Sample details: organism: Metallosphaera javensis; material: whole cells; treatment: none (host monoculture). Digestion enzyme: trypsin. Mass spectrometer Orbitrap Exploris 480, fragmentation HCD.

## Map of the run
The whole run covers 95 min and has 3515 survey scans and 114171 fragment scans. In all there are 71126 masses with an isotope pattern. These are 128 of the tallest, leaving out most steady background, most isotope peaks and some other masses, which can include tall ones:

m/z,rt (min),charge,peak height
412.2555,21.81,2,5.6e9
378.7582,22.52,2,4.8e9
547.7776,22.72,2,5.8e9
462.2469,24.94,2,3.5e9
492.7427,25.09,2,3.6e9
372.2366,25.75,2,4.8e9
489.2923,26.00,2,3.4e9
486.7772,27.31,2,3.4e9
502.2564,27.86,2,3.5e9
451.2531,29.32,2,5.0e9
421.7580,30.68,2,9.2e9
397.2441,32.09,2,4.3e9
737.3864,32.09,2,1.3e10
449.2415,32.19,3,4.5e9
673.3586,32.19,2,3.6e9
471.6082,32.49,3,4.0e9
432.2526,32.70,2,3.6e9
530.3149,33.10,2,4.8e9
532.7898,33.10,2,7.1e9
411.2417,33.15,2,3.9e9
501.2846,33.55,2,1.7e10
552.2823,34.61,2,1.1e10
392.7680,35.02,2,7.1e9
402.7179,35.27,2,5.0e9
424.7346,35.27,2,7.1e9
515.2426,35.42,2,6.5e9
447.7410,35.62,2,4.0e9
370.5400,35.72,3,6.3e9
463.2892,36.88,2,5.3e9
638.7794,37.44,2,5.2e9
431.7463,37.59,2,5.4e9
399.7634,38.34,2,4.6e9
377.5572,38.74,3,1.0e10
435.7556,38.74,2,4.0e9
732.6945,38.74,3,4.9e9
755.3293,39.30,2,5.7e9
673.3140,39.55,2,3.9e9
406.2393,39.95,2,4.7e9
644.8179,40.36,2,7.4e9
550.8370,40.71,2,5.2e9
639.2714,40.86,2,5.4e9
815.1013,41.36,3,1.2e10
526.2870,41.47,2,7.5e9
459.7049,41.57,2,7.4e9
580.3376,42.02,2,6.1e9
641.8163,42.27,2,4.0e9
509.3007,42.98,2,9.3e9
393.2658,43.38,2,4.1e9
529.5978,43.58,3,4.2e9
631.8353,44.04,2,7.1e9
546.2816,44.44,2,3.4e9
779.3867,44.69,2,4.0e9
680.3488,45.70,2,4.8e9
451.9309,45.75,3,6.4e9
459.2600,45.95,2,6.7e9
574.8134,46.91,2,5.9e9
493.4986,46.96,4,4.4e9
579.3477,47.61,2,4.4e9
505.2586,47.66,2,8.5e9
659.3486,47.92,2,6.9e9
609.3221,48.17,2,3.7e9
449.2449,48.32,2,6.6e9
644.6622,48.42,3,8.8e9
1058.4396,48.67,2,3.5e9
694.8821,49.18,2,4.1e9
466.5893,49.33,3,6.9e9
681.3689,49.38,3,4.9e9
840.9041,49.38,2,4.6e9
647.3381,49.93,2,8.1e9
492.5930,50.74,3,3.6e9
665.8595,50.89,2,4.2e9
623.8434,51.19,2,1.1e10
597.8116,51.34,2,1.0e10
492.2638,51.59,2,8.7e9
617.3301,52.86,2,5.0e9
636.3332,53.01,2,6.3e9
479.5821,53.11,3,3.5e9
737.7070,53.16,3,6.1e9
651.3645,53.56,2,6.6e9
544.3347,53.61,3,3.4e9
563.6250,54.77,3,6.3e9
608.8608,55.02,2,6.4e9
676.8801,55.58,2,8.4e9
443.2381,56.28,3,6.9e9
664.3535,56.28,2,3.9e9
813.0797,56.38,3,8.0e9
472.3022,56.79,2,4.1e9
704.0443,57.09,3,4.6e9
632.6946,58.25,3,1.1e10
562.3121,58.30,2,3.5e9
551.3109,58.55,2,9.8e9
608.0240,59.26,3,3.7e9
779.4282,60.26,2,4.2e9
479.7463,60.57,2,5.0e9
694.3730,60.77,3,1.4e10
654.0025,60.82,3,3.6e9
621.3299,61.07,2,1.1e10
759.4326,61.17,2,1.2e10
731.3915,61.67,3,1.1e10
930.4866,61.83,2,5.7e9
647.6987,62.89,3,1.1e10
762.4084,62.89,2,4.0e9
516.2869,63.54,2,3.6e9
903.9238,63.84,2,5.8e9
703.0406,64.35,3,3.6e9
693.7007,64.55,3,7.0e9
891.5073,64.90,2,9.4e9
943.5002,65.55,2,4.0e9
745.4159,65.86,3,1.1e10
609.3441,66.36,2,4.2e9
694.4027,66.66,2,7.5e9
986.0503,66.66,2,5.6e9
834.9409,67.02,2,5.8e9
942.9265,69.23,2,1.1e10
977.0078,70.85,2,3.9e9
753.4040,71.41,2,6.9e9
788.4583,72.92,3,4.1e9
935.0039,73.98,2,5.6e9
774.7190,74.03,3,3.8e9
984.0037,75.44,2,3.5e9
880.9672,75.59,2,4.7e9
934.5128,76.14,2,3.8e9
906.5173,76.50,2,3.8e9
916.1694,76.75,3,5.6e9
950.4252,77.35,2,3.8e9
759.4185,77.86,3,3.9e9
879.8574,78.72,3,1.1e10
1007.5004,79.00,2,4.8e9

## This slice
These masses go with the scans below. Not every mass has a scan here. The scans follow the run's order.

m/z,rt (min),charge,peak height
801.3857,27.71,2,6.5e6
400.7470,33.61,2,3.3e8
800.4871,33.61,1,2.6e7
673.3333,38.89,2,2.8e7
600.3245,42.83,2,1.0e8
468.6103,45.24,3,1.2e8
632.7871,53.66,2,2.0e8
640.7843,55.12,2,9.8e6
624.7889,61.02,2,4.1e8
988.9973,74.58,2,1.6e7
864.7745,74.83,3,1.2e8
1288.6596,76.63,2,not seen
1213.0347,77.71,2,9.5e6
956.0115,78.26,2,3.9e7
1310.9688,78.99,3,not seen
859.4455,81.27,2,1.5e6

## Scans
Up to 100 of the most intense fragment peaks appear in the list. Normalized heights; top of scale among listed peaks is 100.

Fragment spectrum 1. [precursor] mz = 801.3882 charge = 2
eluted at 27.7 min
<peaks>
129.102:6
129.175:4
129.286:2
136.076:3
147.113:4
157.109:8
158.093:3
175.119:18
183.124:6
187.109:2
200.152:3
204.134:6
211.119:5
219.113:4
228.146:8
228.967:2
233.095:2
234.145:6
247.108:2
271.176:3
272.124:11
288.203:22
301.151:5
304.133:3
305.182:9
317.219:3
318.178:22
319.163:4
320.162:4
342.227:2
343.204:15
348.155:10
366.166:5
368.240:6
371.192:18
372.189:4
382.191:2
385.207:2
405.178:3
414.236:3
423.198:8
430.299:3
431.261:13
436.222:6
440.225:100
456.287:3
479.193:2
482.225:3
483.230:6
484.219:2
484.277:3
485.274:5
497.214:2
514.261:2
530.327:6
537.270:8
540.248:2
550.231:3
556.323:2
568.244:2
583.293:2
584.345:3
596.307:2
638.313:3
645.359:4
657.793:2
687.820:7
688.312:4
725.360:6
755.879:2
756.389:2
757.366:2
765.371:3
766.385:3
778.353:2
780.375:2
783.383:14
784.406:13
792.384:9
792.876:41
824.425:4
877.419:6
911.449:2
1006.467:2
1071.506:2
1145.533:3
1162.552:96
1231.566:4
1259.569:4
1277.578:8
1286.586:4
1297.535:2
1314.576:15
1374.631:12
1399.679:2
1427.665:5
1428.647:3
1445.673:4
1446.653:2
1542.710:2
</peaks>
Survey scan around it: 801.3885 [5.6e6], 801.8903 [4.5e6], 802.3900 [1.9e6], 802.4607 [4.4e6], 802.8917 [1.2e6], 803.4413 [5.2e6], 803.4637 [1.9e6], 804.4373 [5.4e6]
Interpretation: RAPNGVEVSC(+57.02)S(+27.99)ELR (prob. 25%); else RAPNGVEVS(+27.99)C(+57.02)SELR (prob. 10%); else another sequence or form (prob. 65%)
Fragment annotation, taking the likeliest candidate: y1-H2O+ (157.11); y1-NH3+ (158.09); y1+ (175.12); a2+ (200.15); b2-NH3+ (211.12); b2+ (228.15); y2-NH3+ (271.18); y2+ (288.20); int. GVEV (385.21); y4-H2O+ (514.26); int. PNGVEV (596.31); b12++ (657.79); y12++ (687.82); precursor-H2O++ (792.38); precursor-NH3++ (792.88); y10-H2O+ (1145.53); y11-H2O+ (1259.57); y11+ (1277.58); a12+ (1286.59); b12+ (1314.58); y12+ (1374.63); b13+ (1427.67); y13-NH3+ (1428.65); y13+ (1445.67)

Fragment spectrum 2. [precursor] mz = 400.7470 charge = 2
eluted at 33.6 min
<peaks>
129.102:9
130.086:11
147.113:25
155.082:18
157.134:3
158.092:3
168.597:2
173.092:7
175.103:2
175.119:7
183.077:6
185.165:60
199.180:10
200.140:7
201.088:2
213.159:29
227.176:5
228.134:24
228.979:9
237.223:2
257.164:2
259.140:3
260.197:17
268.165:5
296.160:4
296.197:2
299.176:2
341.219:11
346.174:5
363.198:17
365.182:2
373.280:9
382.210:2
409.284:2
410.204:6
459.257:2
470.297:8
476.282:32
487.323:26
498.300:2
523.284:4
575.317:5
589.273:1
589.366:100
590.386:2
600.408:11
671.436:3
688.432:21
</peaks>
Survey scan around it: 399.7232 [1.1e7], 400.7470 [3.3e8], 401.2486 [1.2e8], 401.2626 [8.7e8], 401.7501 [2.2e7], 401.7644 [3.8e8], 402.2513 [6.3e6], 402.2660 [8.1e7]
Interpretation: EAINLIK (prob. 99%)
Fragment annotation: y1-H2O+ (129.10); y1-NH3+ (130.09); y1+ (147.11); a2+ (173.09); b2-H2O+ (183.08); b2+ (201.09); y2+ (260.20); b3-H2O+ (296.16); int. INL (341.22); y3+ (373.28); b4-H2O+ (410.20); y4-NH3+ (470.30); y4+ (487.32); b5-H2O+ (523.28); y5+ (600.41)

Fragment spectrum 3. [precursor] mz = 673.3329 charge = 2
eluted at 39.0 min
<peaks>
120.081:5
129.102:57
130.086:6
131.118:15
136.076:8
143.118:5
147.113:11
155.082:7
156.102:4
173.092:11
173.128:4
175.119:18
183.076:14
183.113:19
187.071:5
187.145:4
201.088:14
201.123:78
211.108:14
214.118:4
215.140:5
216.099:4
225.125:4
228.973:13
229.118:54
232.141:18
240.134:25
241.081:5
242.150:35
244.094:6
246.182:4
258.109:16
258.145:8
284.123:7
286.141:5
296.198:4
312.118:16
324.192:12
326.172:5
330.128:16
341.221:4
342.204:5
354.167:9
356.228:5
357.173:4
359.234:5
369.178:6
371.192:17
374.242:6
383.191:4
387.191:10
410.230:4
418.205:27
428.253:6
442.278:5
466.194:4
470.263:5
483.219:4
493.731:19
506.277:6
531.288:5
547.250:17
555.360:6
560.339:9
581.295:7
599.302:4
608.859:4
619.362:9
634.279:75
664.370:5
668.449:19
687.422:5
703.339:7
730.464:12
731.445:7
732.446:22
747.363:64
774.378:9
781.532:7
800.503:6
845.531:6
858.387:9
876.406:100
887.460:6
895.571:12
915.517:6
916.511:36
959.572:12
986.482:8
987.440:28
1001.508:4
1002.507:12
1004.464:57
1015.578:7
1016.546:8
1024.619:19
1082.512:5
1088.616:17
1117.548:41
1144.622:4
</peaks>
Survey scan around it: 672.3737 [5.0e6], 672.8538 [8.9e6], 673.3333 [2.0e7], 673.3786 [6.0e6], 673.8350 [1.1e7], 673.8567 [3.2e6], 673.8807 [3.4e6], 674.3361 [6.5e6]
Interpretation: EVLQELSEGEGR (prob. 99%)
Fragment annotation: y1+ (175.12); int. EG (187.07); a2+ (201.12); b2-H2O+ (211.11); b2+ (229.12); y2+ (232.14); int. LQ (242.15); int. GEG (244.09); int. QE (258.11); b3-H2O+ (324.19); int. VLQ (341.22); b3+ (342.20); int. LQE (371.19); int. LSEG (387.19); y4+ (418.21); b4+ (470.26); y9-H2O++ (493.73); y5+ (547.25); b5-H2O+ (581.30); b5+ (599.30); y6+ (634.28); y7+ (747.36); y8+ (876.41); y9-NH3+ (987.44); y9+ (1004.46); y10+ (1117.55)

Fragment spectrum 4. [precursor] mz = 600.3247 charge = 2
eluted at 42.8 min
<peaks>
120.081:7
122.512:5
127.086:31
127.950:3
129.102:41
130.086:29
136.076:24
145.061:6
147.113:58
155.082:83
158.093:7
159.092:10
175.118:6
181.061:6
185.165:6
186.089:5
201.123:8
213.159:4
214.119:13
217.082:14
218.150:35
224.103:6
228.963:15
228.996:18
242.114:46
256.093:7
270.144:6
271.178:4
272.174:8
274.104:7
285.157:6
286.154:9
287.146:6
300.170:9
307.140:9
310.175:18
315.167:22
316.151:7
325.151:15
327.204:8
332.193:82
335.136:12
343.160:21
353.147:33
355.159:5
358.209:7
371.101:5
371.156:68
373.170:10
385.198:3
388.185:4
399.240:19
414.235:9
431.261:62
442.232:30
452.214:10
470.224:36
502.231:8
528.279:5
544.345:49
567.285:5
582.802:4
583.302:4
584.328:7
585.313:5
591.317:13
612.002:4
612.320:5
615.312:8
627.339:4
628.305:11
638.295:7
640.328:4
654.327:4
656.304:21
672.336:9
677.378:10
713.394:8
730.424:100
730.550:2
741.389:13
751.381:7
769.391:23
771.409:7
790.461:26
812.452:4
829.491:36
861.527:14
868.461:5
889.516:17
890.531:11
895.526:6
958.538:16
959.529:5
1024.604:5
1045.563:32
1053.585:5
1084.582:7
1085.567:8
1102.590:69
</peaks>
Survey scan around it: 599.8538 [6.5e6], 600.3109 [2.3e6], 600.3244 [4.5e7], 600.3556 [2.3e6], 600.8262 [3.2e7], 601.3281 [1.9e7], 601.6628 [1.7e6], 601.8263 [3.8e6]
Interpretation: PGSEVWLVNAK (prob. 99%)
Fragment annotation: a2+ (127.09); y1-H2O+ (129.10); y1-NH3+ (130.09); int. GS (145.06); y1+ (147.11); b2+ (155.08); int. NA-CO (158.09); W immonium (159.09); int. LV-CO (185.17); int. NA (186.09); y2-NH3+ (201.12); int. LV (213.16); a3+ (214.12); int. SE (217.08); y2+ (218.15); b3-H2O+ (224.10); b3+ (242.11); int. GSE-H2O (256.09); int. WL-CO (272.17); int. GSE (274.10); int. VNA (285.16); int. VW (286.15); int. WL (300.17); y3-NH3+ (315.17); int. SEV (316.15); int. LVN (327.20); y3+ (332.19); a4+ (343.16); b4-H2O+ (353.15); b4+ (371.16); int. GSEV (373.17); int. VWL (399.24); y4-NH3+ (414.24); y4+ (431.26); a5+ (442.23); b5-H2O+ (452.21); b5+ (470.22); int. SEVW (502.23); int. EVWL (528.28); y5+ (544.35); precursor-H2O++ (591.32); a6+ (628.31); b6-H2O+ (638.30); b6+ (656.30); y6-NH3+ (713.39); y6+ (730.42); a7+ (741.39); b7-H2O+ (751.38); b7+ (769.39); y7+ (829.49); b8+ (868.46); y8+ (958.54); y9+ (1045.56); y10-H2O+ (1084.58); y10-NH3+ (1085.57); y10+ (1102.59)

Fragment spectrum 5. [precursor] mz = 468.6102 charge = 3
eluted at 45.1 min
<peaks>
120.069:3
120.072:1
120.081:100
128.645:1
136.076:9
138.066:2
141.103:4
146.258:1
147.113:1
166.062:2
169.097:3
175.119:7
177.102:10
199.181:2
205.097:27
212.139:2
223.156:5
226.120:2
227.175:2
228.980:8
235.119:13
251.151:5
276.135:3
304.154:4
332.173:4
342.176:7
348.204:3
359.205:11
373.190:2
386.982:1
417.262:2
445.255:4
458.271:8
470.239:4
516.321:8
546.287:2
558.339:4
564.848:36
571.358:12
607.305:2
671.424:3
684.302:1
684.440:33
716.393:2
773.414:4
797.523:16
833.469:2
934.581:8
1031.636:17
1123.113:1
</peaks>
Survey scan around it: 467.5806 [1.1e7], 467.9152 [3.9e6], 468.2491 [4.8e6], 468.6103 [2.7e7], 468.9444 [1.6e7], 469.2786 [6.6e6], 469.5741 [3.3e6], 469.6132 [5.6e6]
Interpretation: FGAPPHIIIVPSR (prob. 99%)
Fragment annotation: F immonium (120.08); int. AP-CO (141.10); int. AP (169.10); y1+ (175.12); a2+ (177.10); int. II-CO (199.18); b2+ (205.10); int. HI-CO (223.16); int. GAP (226.12); int. II (227.18); int. PH (235.12); int. HI (251.15); b3+ (276.14); b6++ (304.15); int. PPH (332.17); y3-NH3+ (342.18); int. PHI (348.20); y3+ (359.21); b4+ (373.19); int. PPHI (445.26); y4+ (458.27); b5+ (470.24); y9++ (516.32); int. PPHII (558.34); y10++ (564.85); y5+ (571.36); b6+ (607.31); int. PPHIII (671.42); y6+ (684.44); y7+ (797.52); b8+ (833.47); y8+ (934.58); y9+ (1031.64)

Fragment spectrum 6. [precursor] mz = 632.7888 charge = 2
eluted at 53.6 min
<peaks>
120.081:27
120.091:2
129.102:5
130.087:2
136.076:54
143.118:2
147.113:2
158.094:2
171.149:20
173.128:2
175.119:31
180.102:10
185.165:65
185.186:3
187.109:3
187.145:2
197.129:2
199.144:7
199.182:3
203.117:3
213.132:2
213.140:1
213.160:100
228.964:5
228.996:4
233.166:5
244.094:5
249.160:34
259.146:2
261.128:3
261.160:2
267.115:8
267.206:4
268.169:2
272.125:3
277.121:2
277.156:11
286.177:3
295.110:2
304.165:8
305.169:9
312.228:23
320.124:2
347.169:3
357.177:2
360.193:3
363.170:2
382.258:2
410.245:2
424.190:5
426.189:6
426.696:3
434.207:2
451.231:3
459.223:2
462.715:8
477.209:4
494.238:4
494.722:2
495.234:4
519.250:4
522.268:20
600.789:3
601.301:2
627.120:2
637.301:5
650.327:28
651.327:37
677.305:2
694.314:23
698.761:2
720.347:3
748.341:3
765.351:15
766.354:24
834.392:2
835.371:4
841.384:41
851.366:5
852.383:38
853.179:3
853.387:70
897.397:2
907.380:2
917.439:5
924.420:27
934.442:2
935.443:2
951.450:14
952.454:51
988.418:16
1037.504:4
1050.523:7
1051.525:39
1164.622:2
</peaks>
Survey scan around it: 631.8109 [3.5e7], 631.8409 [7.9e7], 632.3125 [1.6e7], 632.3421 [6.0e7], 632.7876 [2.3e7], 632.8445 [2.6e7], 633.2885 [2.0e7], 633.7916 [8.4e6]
Interpretation: YLM(+15.99)FGDAFER (prob. 99%)
Fragment annotation: F immonium (120.08); Y immonium (136.08); y1-NH3+ (158.09); y1+ (175.12); int. GDA (244.09); a2+ (249.16); b2-H2O+ (259.15); b2+ (277.16); y2+ (304.17); int. FGD (320.12); b3-CH4SO+ (360.19); b3+ (424.19); y3-NH3+ (434.21); y3+ (451.23); y4+ (522.27); precursor-CH4SO++ (600.79); y5+ (637.30); y6+ (694.31); y7+ (841.38); y8-CH4SO+ (924.42); y8+ (988.42); y9-CH4SO+ (1037.50)

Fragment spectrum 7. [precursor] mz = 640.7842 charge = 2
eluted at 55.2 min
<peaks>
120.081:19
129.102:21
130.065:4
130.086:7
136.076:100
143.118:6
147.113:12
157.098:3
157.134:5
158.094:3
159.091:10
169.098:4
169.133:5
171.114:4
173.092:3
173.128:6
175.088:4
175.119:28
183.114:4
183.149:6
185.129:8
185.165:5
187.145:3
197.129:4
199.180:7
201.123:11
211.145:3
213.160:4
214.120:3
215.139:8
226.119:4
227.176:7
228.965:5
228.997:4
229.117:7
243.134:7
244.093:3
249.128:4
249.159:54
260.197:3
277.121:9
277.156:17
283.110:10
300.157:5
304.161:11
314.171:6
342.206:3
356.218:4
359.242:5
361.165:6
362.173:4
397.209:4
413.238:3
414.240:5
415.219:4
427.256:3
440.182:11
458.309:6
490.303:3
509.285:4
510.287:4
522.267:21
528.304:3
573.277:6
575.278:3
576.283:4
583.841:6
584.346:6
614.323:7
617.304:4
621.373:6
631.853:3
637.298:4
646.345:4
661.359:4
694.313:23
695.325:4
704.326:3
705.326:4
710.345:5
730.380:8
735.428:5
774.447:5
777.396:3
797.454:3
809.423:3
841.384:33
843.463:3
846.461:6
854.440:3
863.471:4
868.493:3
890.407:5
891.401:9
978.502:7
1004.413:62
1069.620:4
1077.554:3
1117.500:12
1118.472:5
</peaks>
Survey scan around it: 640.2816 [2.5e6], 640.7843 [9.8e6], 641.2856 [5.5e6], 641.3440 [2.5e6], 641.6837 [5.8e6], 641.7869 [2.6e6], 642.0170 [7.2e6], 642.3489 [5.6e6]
Compared with scan 6, the neutral mass is about 15.99 Da heavier. The peaks in common include that scan's b2+, y1+, y2+, y4+, y5+, y6+ and y7+. Shifted by that mass: that scan's b3+ to 440.18, y8+ to 1004.41.
Interpretation: YLM(+31.99)FGDAFER (prob. 90%)
Fragment annotation: F immonium (120.08); Y immonium (136.08); y1-NH3+ (158.09); y1+ (175.12); int. GDA (244.09); int. LM(+31.99)-CO (249.13); a2+ (249.16); int. LM(+31.99) (277.12); b2+ (277.16); y2+ (304.16); b3+ (440.18); y4+ (522.27); y5+ (637.30); y6+ (694.31); y7+ (841.38); y8+ (1004.41); y9+ (1117.50)

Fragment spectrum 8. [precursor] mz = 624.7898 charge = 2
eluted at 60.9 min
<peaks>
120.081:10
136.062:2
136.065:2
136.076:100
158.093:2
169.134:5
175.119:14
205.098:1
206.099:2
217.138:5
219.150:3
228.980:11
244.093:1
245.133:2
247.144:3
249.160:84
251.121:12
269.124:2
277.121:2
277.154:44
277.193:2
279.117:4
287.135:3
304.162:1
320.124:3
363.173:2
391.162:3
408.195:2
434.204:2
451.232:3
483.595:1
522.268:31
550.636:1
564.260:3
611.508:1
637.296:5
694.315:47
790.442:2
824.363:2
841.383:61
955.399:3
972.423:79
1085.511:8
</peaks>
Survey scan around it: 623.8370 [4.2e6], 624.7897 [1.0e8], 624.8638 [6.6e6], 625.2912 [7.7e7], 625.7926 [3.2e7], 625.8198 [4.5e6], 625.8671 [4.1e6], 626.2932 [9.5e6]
Against scan 6, the neutral mass is about 16.00 Da lighter. Recurring here: scan 6's b2+, y1+, y2+, y3+, y4+, y5+, y6+ and y7+. Moved by the same mass: scan 6's b3+ to 408.20, y8+ to 972.42.
Interpretation: YLMFGDAFER (prob. 99%)
Fragment annotation: F immonium (120.08); Y immonium (136.08); y1-NH3+ (158.09); y1+ (175.12); int. FG (205.10); int. LM-CO (217.14); int. GDA (244.09); int. LM (245.13); a2+ (249.16); int. MF-CO (251.12); int. FE (277.12); b2+ (277.15); int. MF (279.12); y2-NH3+ (287.14); y2+ (304.16); int. FGD (320.12); int. FGDA (391.16); b3+ (408.20); y3-NH3+ (434.20); y3+ (451.23); y4+ (522.27); y5+ (637.30); y6+ (694.32); y7-NH3+ (824.36); y7+ (841.38); y8-NH3+ (955.40); y8+ (972.42); y9+ (1085.51)

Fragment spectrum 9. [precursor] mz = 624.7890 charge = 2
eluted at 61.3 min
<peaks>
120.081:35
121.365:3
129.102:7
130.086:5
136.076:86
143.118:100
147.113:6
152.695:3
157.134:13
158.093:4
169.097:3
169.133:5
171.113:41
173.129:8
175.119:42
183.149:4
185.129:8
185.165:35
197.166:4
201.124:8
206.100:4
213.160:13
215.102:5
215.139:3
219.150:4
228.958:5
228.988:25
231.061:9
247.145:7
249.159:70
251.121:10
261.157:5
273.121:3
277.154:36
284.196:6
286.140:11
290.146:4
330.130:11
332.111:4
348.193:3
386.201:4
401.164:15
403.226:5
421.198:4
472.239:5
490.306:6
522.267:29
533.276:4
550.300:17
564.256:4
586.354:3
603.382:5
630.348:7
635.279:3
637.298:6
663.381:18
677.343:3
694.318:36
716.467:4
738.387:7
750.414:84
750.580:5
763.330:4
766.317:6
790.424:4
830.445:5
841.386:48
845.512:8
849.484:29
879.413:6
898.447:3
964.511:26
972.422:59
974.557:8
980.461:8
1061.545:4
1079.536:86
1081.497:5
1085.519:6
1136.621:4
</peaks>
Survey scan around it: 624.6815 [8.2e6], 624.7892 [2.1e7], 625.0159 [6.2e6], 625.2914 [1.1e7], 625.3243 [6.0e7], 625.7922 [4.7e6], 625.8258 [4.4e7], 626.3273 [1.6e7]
The same precursor as scan 8 and at about the same time. Shared peaks include scan 8's b2+, y1+, y4+, y5+, y6+, y7+, y8+ and y9+.
Interpretation: YLMFGDAFER (prob. 99%)
Fragment annotation: F immonium (120.08); Y immonium (136.08); y1-NH3+ (158.09); y1+ (175.12); a2+ (249.16); b2+ (277.15); y7++ (421.20); y4+ (522.27); y5+ (637.30); y6+ (694.32); y7+ (841.39); y8+ (972.42); y9+ (1085.52)
Further peaks fit a co-eluting peptide: AVDDVSLFLDR (2+), giving b2+ (171.11); b3+ (286.14); y2+ (290.15); y4+ (550.30); y5+ (663.38); y6+ (750.41); y7+ (849.48); y8+ (964.51); y9+ (1079.54)

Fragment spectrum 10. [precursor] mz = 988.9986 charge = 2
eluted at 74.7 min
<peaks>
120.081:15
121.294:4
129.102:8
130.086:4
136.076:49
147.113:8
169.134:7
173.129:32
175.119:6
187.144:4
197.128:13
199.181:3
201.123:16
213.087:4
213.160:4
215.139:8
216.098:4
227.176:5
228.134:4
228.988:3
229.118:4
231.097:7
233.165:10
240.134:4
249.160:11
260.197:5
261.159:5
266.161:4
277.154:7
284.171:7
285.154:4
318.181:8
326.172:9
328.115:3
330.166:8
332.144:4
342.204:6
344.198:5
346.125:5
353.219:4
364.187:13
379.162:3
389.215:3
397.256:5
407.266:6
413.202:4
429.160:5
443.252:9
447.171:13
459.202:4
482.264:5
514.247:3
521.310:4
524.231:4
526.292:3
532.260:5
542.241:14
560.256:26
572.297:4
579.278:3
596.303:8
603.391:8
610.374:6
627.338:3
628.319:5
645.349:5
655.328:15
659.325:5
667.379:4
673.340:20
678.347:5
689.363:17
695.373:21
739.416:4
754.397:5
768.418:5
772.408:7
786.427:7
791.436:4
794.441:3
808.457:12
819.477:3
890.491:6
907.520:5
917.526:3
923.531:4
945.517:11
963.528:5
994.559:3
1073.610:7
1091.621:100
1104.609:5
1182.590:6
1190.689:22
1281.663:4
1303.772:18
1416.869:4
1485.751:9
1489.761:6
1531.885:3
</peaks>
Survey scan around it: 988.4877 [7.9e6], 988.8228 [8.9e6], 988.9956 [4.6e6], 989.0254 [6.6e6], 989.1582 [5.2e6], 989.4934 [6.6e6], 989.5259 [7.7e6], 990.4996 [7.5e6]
Interpretation: none found

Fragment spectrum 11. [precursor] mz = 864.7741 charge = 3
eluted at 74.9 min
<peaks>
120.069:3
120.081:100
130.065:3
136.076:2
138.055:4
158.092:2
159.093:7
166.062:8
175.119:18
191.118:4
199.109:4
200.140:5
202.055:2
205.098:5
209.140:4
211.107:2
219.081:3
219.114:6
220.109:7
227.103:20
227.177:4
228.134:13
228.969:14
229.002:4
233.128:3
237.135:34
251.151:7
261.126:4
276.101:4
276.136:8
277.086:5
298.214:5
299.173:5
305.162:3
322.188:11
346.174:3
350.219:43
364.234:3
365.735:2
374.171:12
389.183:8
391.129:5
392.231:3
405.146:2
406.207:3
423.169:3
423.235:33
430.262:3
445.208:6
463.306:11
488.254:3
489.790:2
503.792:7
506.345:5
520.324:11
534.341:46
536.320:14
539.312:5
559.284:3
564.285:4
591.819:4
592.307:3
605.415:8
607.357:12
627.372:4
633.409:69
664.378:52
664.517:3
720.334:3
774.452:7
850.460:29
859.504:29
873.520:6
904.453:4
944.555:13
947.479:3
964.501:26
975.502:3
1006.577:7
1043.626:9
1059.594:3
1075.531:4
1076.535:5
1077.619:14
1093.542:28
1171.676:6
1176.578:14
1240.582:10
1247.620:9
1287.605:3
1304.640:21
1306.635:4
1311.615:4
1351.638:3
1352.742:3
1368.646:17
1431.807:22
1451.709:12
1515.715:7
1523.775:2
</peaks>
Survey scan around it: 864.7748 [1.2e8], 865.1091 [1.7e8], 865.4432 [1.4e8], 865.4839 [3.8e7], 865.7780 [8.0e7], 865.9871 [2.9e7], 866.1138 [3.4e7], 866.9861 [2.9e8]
Interpretation: VHLIAVPEFAFGAM(+15.99)ENWGAITFR (prob. 99%)
Fragment annotation: F immonium (120.08); y1-NH3+ (158.09); W immonium (159.09); y1+ (175.12); int. FA-CO (191.12); int. PE-CO (199.11); int. FG (205.10); a2+ (209.14); int. AM(+15.99) (219.08); int. FA (219.11); int. PE (227.10); int. LI (227.18); b2+ (237.14); int. HL (251.15); int. GAM(+15.99) (276.10); int. AFG (276.14); int. M(+15.99)E (277.09); int. LIA (298.21); y2-NH3+ (305.16); y2+ (322.19); b3+ (350.22); int. HLI (364.23); b7++ (365.74); int. PEF (374.17); int. M(+15.99)EN (391.13); int. GAM(+15.99)E (405.15); y3-NH3+ (406.21); int. FGAM(+15.99) (423.17); y3+ (423.24); int. PEFA (445.21); b4+ (463.31); b9++ (503.79); a5+ (506.35); b5+ (534.34); y4+ (536.32); b10++ (539.31); a6+ (605.42); y5+ (607.36); b6+ (633.41); y6+ (664.38); y7+ (850.46); b8+ (859.50); y8-NH3+ (947.48); y8+ (964.50); b9+ (1006.58); b10-H2O+ (1059.59); y9-H2O+ (1075.53); y9-H2O+ iso1 (1076.54); b10+ (1077.62); y9+ (1093.54); y10-CH4SO+ (1176.58); y10+ (1240.58); y11-CH4SO+ (1247.62); y12-CH4SO+ (1304.64); y11+ (1311.62); b13+ (1352.74); y12+ (1368.65); y13-CH4SO+ (1451.71); y13+ (1515.72)

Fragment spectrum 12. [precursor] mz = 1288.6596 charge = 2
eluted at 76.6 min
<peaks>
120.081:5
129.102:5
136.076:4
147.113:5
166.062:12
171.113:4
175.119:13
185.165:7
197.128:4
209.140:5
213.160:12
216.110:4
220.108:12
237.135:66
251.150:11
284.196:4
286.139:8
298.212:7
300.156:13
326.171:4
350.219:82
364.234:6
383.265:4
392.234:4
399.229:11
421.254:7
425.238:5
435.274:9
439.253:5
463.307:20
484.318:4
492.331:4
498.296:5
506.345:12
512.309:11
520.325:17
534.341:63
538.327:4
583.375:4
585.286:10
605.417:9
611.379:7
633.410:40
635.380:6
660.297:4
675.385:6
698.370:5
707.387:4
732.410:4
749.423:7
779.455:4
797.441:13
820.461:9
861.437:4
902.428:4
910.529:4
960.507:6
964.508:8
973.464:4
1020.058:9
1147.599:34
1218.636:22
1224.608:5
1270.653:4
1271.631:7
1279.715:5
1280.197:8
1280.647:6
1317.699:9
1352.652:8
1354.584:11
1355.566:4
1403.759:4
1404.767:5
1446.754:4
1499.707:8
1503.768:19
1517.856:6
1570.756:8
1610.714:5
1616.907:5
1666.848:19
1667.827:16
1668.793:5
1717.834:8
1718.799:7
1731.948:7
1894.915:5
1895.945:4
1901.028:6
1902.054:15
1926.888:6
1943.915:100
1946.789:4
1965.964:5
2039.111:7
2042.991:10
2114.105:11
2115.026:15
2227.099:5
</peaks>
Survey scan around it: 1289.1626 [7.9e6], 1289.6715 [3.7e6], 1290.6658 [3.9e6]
Against scan 11, the neutral mass is about 16.00 Da lighter. Recurring here: scan 11's b2+, b3+, b4+, b5+, b6+, y1+ and y8+. Moved by the same mass: scan 11's y12+ to 1352.65, y13+ to 1499.71.
Interpretation: VHLIAVPEFAFGAMENWGAITFR (prob. 99%)
Fragment annotation: F immonium (120.08); int. AV (171.11); y1+ (175.12); int. VP (197.13); a2+ (209.14); b2+ (237.14); int. HL (251.15); int. IAV (284.20); int. LIA (298.21); int. VPE (326.17); b3+ (350.22); int. HLI (364.23); int. HLIA (435.27); b4+ (463.31); a5+ (506.35); b5+ (534.34); a6+ (605.42); b6+ (633.41); y8+ (964.51); y12+ (1352.65); y13+ (1499.71); y14+ (1570.76); y15+ (1717.83); b17-H2O+ (1894.92); b17-NH3+ (1895.95); y17-NH3+ (1926.89); y17+ (1943.92); y18+ (2042.99); y20+ (2227.10)

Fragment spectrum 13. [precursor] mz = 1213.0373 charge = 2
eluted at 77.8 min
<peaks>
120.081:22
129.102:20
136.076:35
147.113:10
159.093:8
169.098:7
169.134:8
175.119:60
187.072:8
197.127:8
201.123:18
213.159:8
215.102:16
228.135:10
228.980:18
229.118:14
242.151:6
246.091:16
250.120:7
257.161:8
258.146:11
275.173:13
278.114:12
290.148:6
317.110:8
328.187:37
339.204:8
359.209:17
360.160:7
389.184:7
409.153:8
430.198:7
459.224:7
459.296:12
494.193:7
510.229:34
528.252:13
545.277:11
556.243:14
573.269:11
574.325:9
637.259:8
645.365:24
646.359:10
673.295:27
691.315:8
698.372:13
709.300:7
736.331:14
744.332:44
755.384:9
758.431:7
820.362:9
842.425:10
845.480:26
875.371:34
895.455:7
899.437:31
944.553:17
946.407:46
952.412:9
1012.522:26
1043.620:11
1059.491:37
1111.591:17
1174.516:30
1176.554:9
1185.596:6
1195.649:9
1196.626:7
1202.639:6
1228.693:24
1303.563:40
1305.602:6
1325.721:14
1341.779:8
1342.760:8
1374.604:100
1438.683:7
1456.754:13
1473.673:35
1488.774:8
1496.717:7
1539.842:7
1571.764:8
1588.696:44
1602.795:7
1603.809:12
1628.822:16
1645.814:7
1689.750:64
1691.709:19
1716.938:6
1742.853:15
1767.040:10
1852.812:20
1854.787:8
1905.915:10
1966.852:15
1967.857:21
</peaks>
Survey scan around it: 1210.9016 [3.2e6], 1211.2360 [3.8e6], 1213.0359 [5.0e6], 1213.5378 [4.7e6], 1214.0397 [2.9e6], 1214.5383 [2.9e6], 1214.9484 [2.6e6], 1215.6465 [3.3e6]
Interpretation: VDIMNYTDVAEDIAMAYGYDR (prob. 99%)
Fragment annotation: Y immonium (136.08); y1+ (175.12); int. DI-CO (201.12); b2+ (215.10); int. DI (229.12); int. MN (246.09); int. NY-CO (250.12); int. NY (278.11); y2+ (290.15); b3+ (328.19); int. DIM (360.16); int. MNY (409.15); b4+ (459.22); y4+ (510.23); a5+ (545.28); b5-NH3+ (556.24); b5+ (573.27); y5+ (673.30); b6+ (736.33); y6+ (744.33); b7-NH3+ (820.36); y7+ (875.37); y8+ (946.41); b8+ (952.41); y9+ (1059.49); y10+ (1174.52); y11+ (1303.56); y12+ (1374.60); y13+ (1473.67); y14+ (1588.70); y15+ (1689.75); y16+ (1852.81); y17+ (1966.85); y17+ iso1 (1967.86)

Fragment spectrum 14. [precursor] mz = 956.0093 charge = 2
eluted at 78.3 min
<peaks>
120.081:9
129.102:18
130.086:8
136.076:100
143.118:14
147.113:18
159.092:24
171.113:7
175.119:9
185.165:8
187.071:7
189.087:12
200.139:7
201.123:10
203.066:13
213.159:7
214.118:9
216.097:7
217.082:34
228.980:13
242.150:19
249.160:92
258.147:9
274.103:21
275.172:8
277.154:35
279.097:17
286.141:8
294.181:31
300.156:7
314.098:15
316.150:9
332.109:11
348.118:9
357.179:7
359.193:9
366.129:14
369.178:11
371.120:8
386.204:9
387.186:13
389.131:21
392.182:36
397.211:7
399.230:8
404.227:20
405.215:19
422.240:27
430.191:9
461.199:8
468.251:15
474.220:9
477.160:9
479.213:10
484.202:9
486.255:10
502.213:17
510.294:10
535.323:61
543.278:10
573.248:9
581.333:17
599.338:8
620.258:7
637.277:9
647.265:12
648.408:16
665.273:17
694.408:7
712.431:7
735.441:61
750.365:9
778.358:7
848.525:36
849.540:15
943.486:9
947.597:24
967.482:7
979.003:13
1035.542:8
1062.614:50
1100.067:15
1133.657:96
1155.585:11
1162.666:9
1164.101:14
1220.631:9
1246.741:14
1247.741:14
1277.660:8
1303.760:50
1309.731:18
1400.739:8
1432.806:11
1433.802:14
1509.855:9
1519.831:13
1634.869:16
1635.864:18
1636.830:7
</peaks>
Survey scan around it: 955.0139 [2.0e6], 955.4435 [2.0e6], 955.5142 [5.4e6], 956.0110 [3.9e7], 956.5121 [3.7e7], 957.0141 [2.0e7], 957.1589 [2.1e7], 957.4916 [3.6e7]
Interpretation: none found

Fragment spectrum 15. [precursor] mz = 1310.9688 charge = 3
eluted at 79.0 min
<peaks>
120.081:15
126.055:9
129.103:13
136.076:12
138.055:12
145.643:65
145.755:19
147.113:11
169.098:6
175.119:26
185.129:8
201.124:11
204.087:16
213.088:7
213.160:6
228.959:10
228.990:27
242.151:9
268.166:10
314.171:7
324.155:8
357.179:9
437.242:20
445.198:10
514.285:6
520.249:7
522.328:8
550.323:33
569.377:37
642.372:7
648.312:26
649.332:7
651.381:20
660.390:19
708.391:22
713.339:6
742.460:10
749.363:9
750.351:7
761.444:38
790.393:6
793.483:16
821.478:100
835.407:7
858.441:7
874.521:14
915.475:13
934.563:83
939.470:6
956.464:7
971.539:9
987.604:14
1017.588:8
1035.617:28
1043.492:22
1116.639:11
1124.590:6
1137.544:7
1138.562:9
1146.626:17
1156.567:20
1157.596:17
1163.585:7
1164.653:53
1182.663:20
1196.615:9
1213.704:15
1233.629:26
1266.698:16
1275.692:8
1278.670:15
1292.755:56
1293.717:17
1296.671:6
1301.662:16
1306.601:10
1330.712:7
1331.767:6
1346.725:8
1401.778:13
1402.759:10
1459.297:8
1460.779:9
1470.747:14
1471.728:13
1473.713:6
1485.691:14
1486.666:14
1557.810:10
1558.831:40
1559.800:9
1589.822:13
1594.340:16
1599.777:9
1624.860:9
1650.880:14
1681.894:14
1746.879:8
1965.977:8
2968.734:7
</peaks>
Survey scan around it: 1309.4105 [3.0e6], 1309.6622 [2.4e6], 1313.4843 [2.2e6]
Interpretation: no peptide assigned

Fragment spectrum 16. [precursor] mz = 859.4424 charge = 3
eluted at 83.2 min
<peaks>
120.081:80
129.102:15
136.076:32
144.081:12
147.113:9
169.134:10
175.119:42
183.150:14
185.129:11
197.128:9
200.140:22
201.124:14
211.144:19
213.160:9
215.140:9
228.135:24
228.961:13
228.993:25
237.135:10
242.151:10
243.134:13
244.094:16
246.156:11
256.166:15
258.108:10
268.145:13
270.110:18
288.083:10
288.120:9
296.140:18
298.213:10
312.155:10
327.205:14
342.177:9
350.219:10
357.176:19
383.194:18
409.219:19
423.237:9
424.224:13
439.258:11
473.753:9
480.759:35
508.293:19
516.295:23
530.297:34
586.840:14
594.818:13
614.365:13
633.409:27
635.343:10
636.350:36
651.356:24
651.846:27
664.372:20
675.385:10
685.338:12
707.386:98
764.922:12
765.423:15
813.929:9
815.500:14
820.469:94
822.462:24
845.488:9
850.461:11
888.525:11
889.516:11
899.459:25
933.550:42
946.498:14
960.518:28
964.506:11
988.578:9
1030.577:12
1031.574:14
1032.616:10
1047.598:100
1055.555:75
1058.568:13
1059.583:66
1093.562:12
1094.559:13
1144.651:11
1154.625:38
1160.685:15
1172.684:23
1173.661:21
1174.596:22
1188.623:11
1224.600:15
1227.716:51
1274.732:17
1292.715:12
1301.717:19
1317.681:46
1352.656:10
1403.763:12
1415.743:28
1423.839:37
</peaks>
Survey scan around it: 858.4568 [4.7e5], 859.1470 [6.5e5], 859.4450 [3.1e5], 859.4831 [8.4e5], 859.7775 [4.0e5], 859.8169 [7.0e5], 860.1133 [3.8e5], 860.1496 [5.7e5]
The same neutral mass as scan 12, in a different charge state, but 7 min later. Shared peaks include scan 12's b2+, b3+, b6+, y1+, y8+ and y12+.
Interpretation: VHLIAVPEFAFGAMENWGAITFR (prob. 99%)
Fragment annotation: F immonium (120.08); y1+ (175.12); b2+ (237.14); b3+ (350.22); y3+ (423.24); y8-H2O++ (473.75); b10-H2O++ (530.30); b6+ (633.41); y6+ (664.37); y7+ (850.46); y8-H2O+ (946.50); y8+ (964.51); b9-H2O+ (988.58); b10-H2O+ (1059.58); y9+ (1093.56); y9+ iso1 (1094.56); y10+ (1224.60); y12+ (1352.66)

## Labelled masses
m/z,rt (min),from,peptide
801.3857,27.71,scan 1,RAPNGVEVSC(+57.02)S(+27.99)ELR (only a guess)
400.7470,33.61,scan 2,EAINLIK
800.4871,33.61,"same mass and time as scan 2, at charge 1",EAINLIK
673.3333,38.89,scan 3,EVLQELSEGEGR
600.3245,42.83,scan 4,PGSEVWLVNAK
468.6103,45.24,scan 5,FGAPPHIIIVPSR
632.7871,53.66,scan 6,YLM(+15.99)FGDAFER
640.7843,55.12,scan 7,YLM(+31.99)FGDAFER
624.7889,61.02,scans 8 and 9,YLMFGDAFER
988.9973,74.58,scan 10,not assigned
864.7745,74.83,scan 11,VHLIAVPEFAFGAM(+15.99)ENWGAITFR
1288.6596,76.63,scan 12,VHLIAVPEFAFGAMENWGAITFR
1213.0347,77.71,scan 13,VDIMNYTDVAEDIAMAYGYDR
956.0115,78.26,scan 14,not assigned
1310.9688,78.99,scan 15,not assigned
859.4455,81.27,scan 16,VHLIAVPEFAFGAMENWGAITFR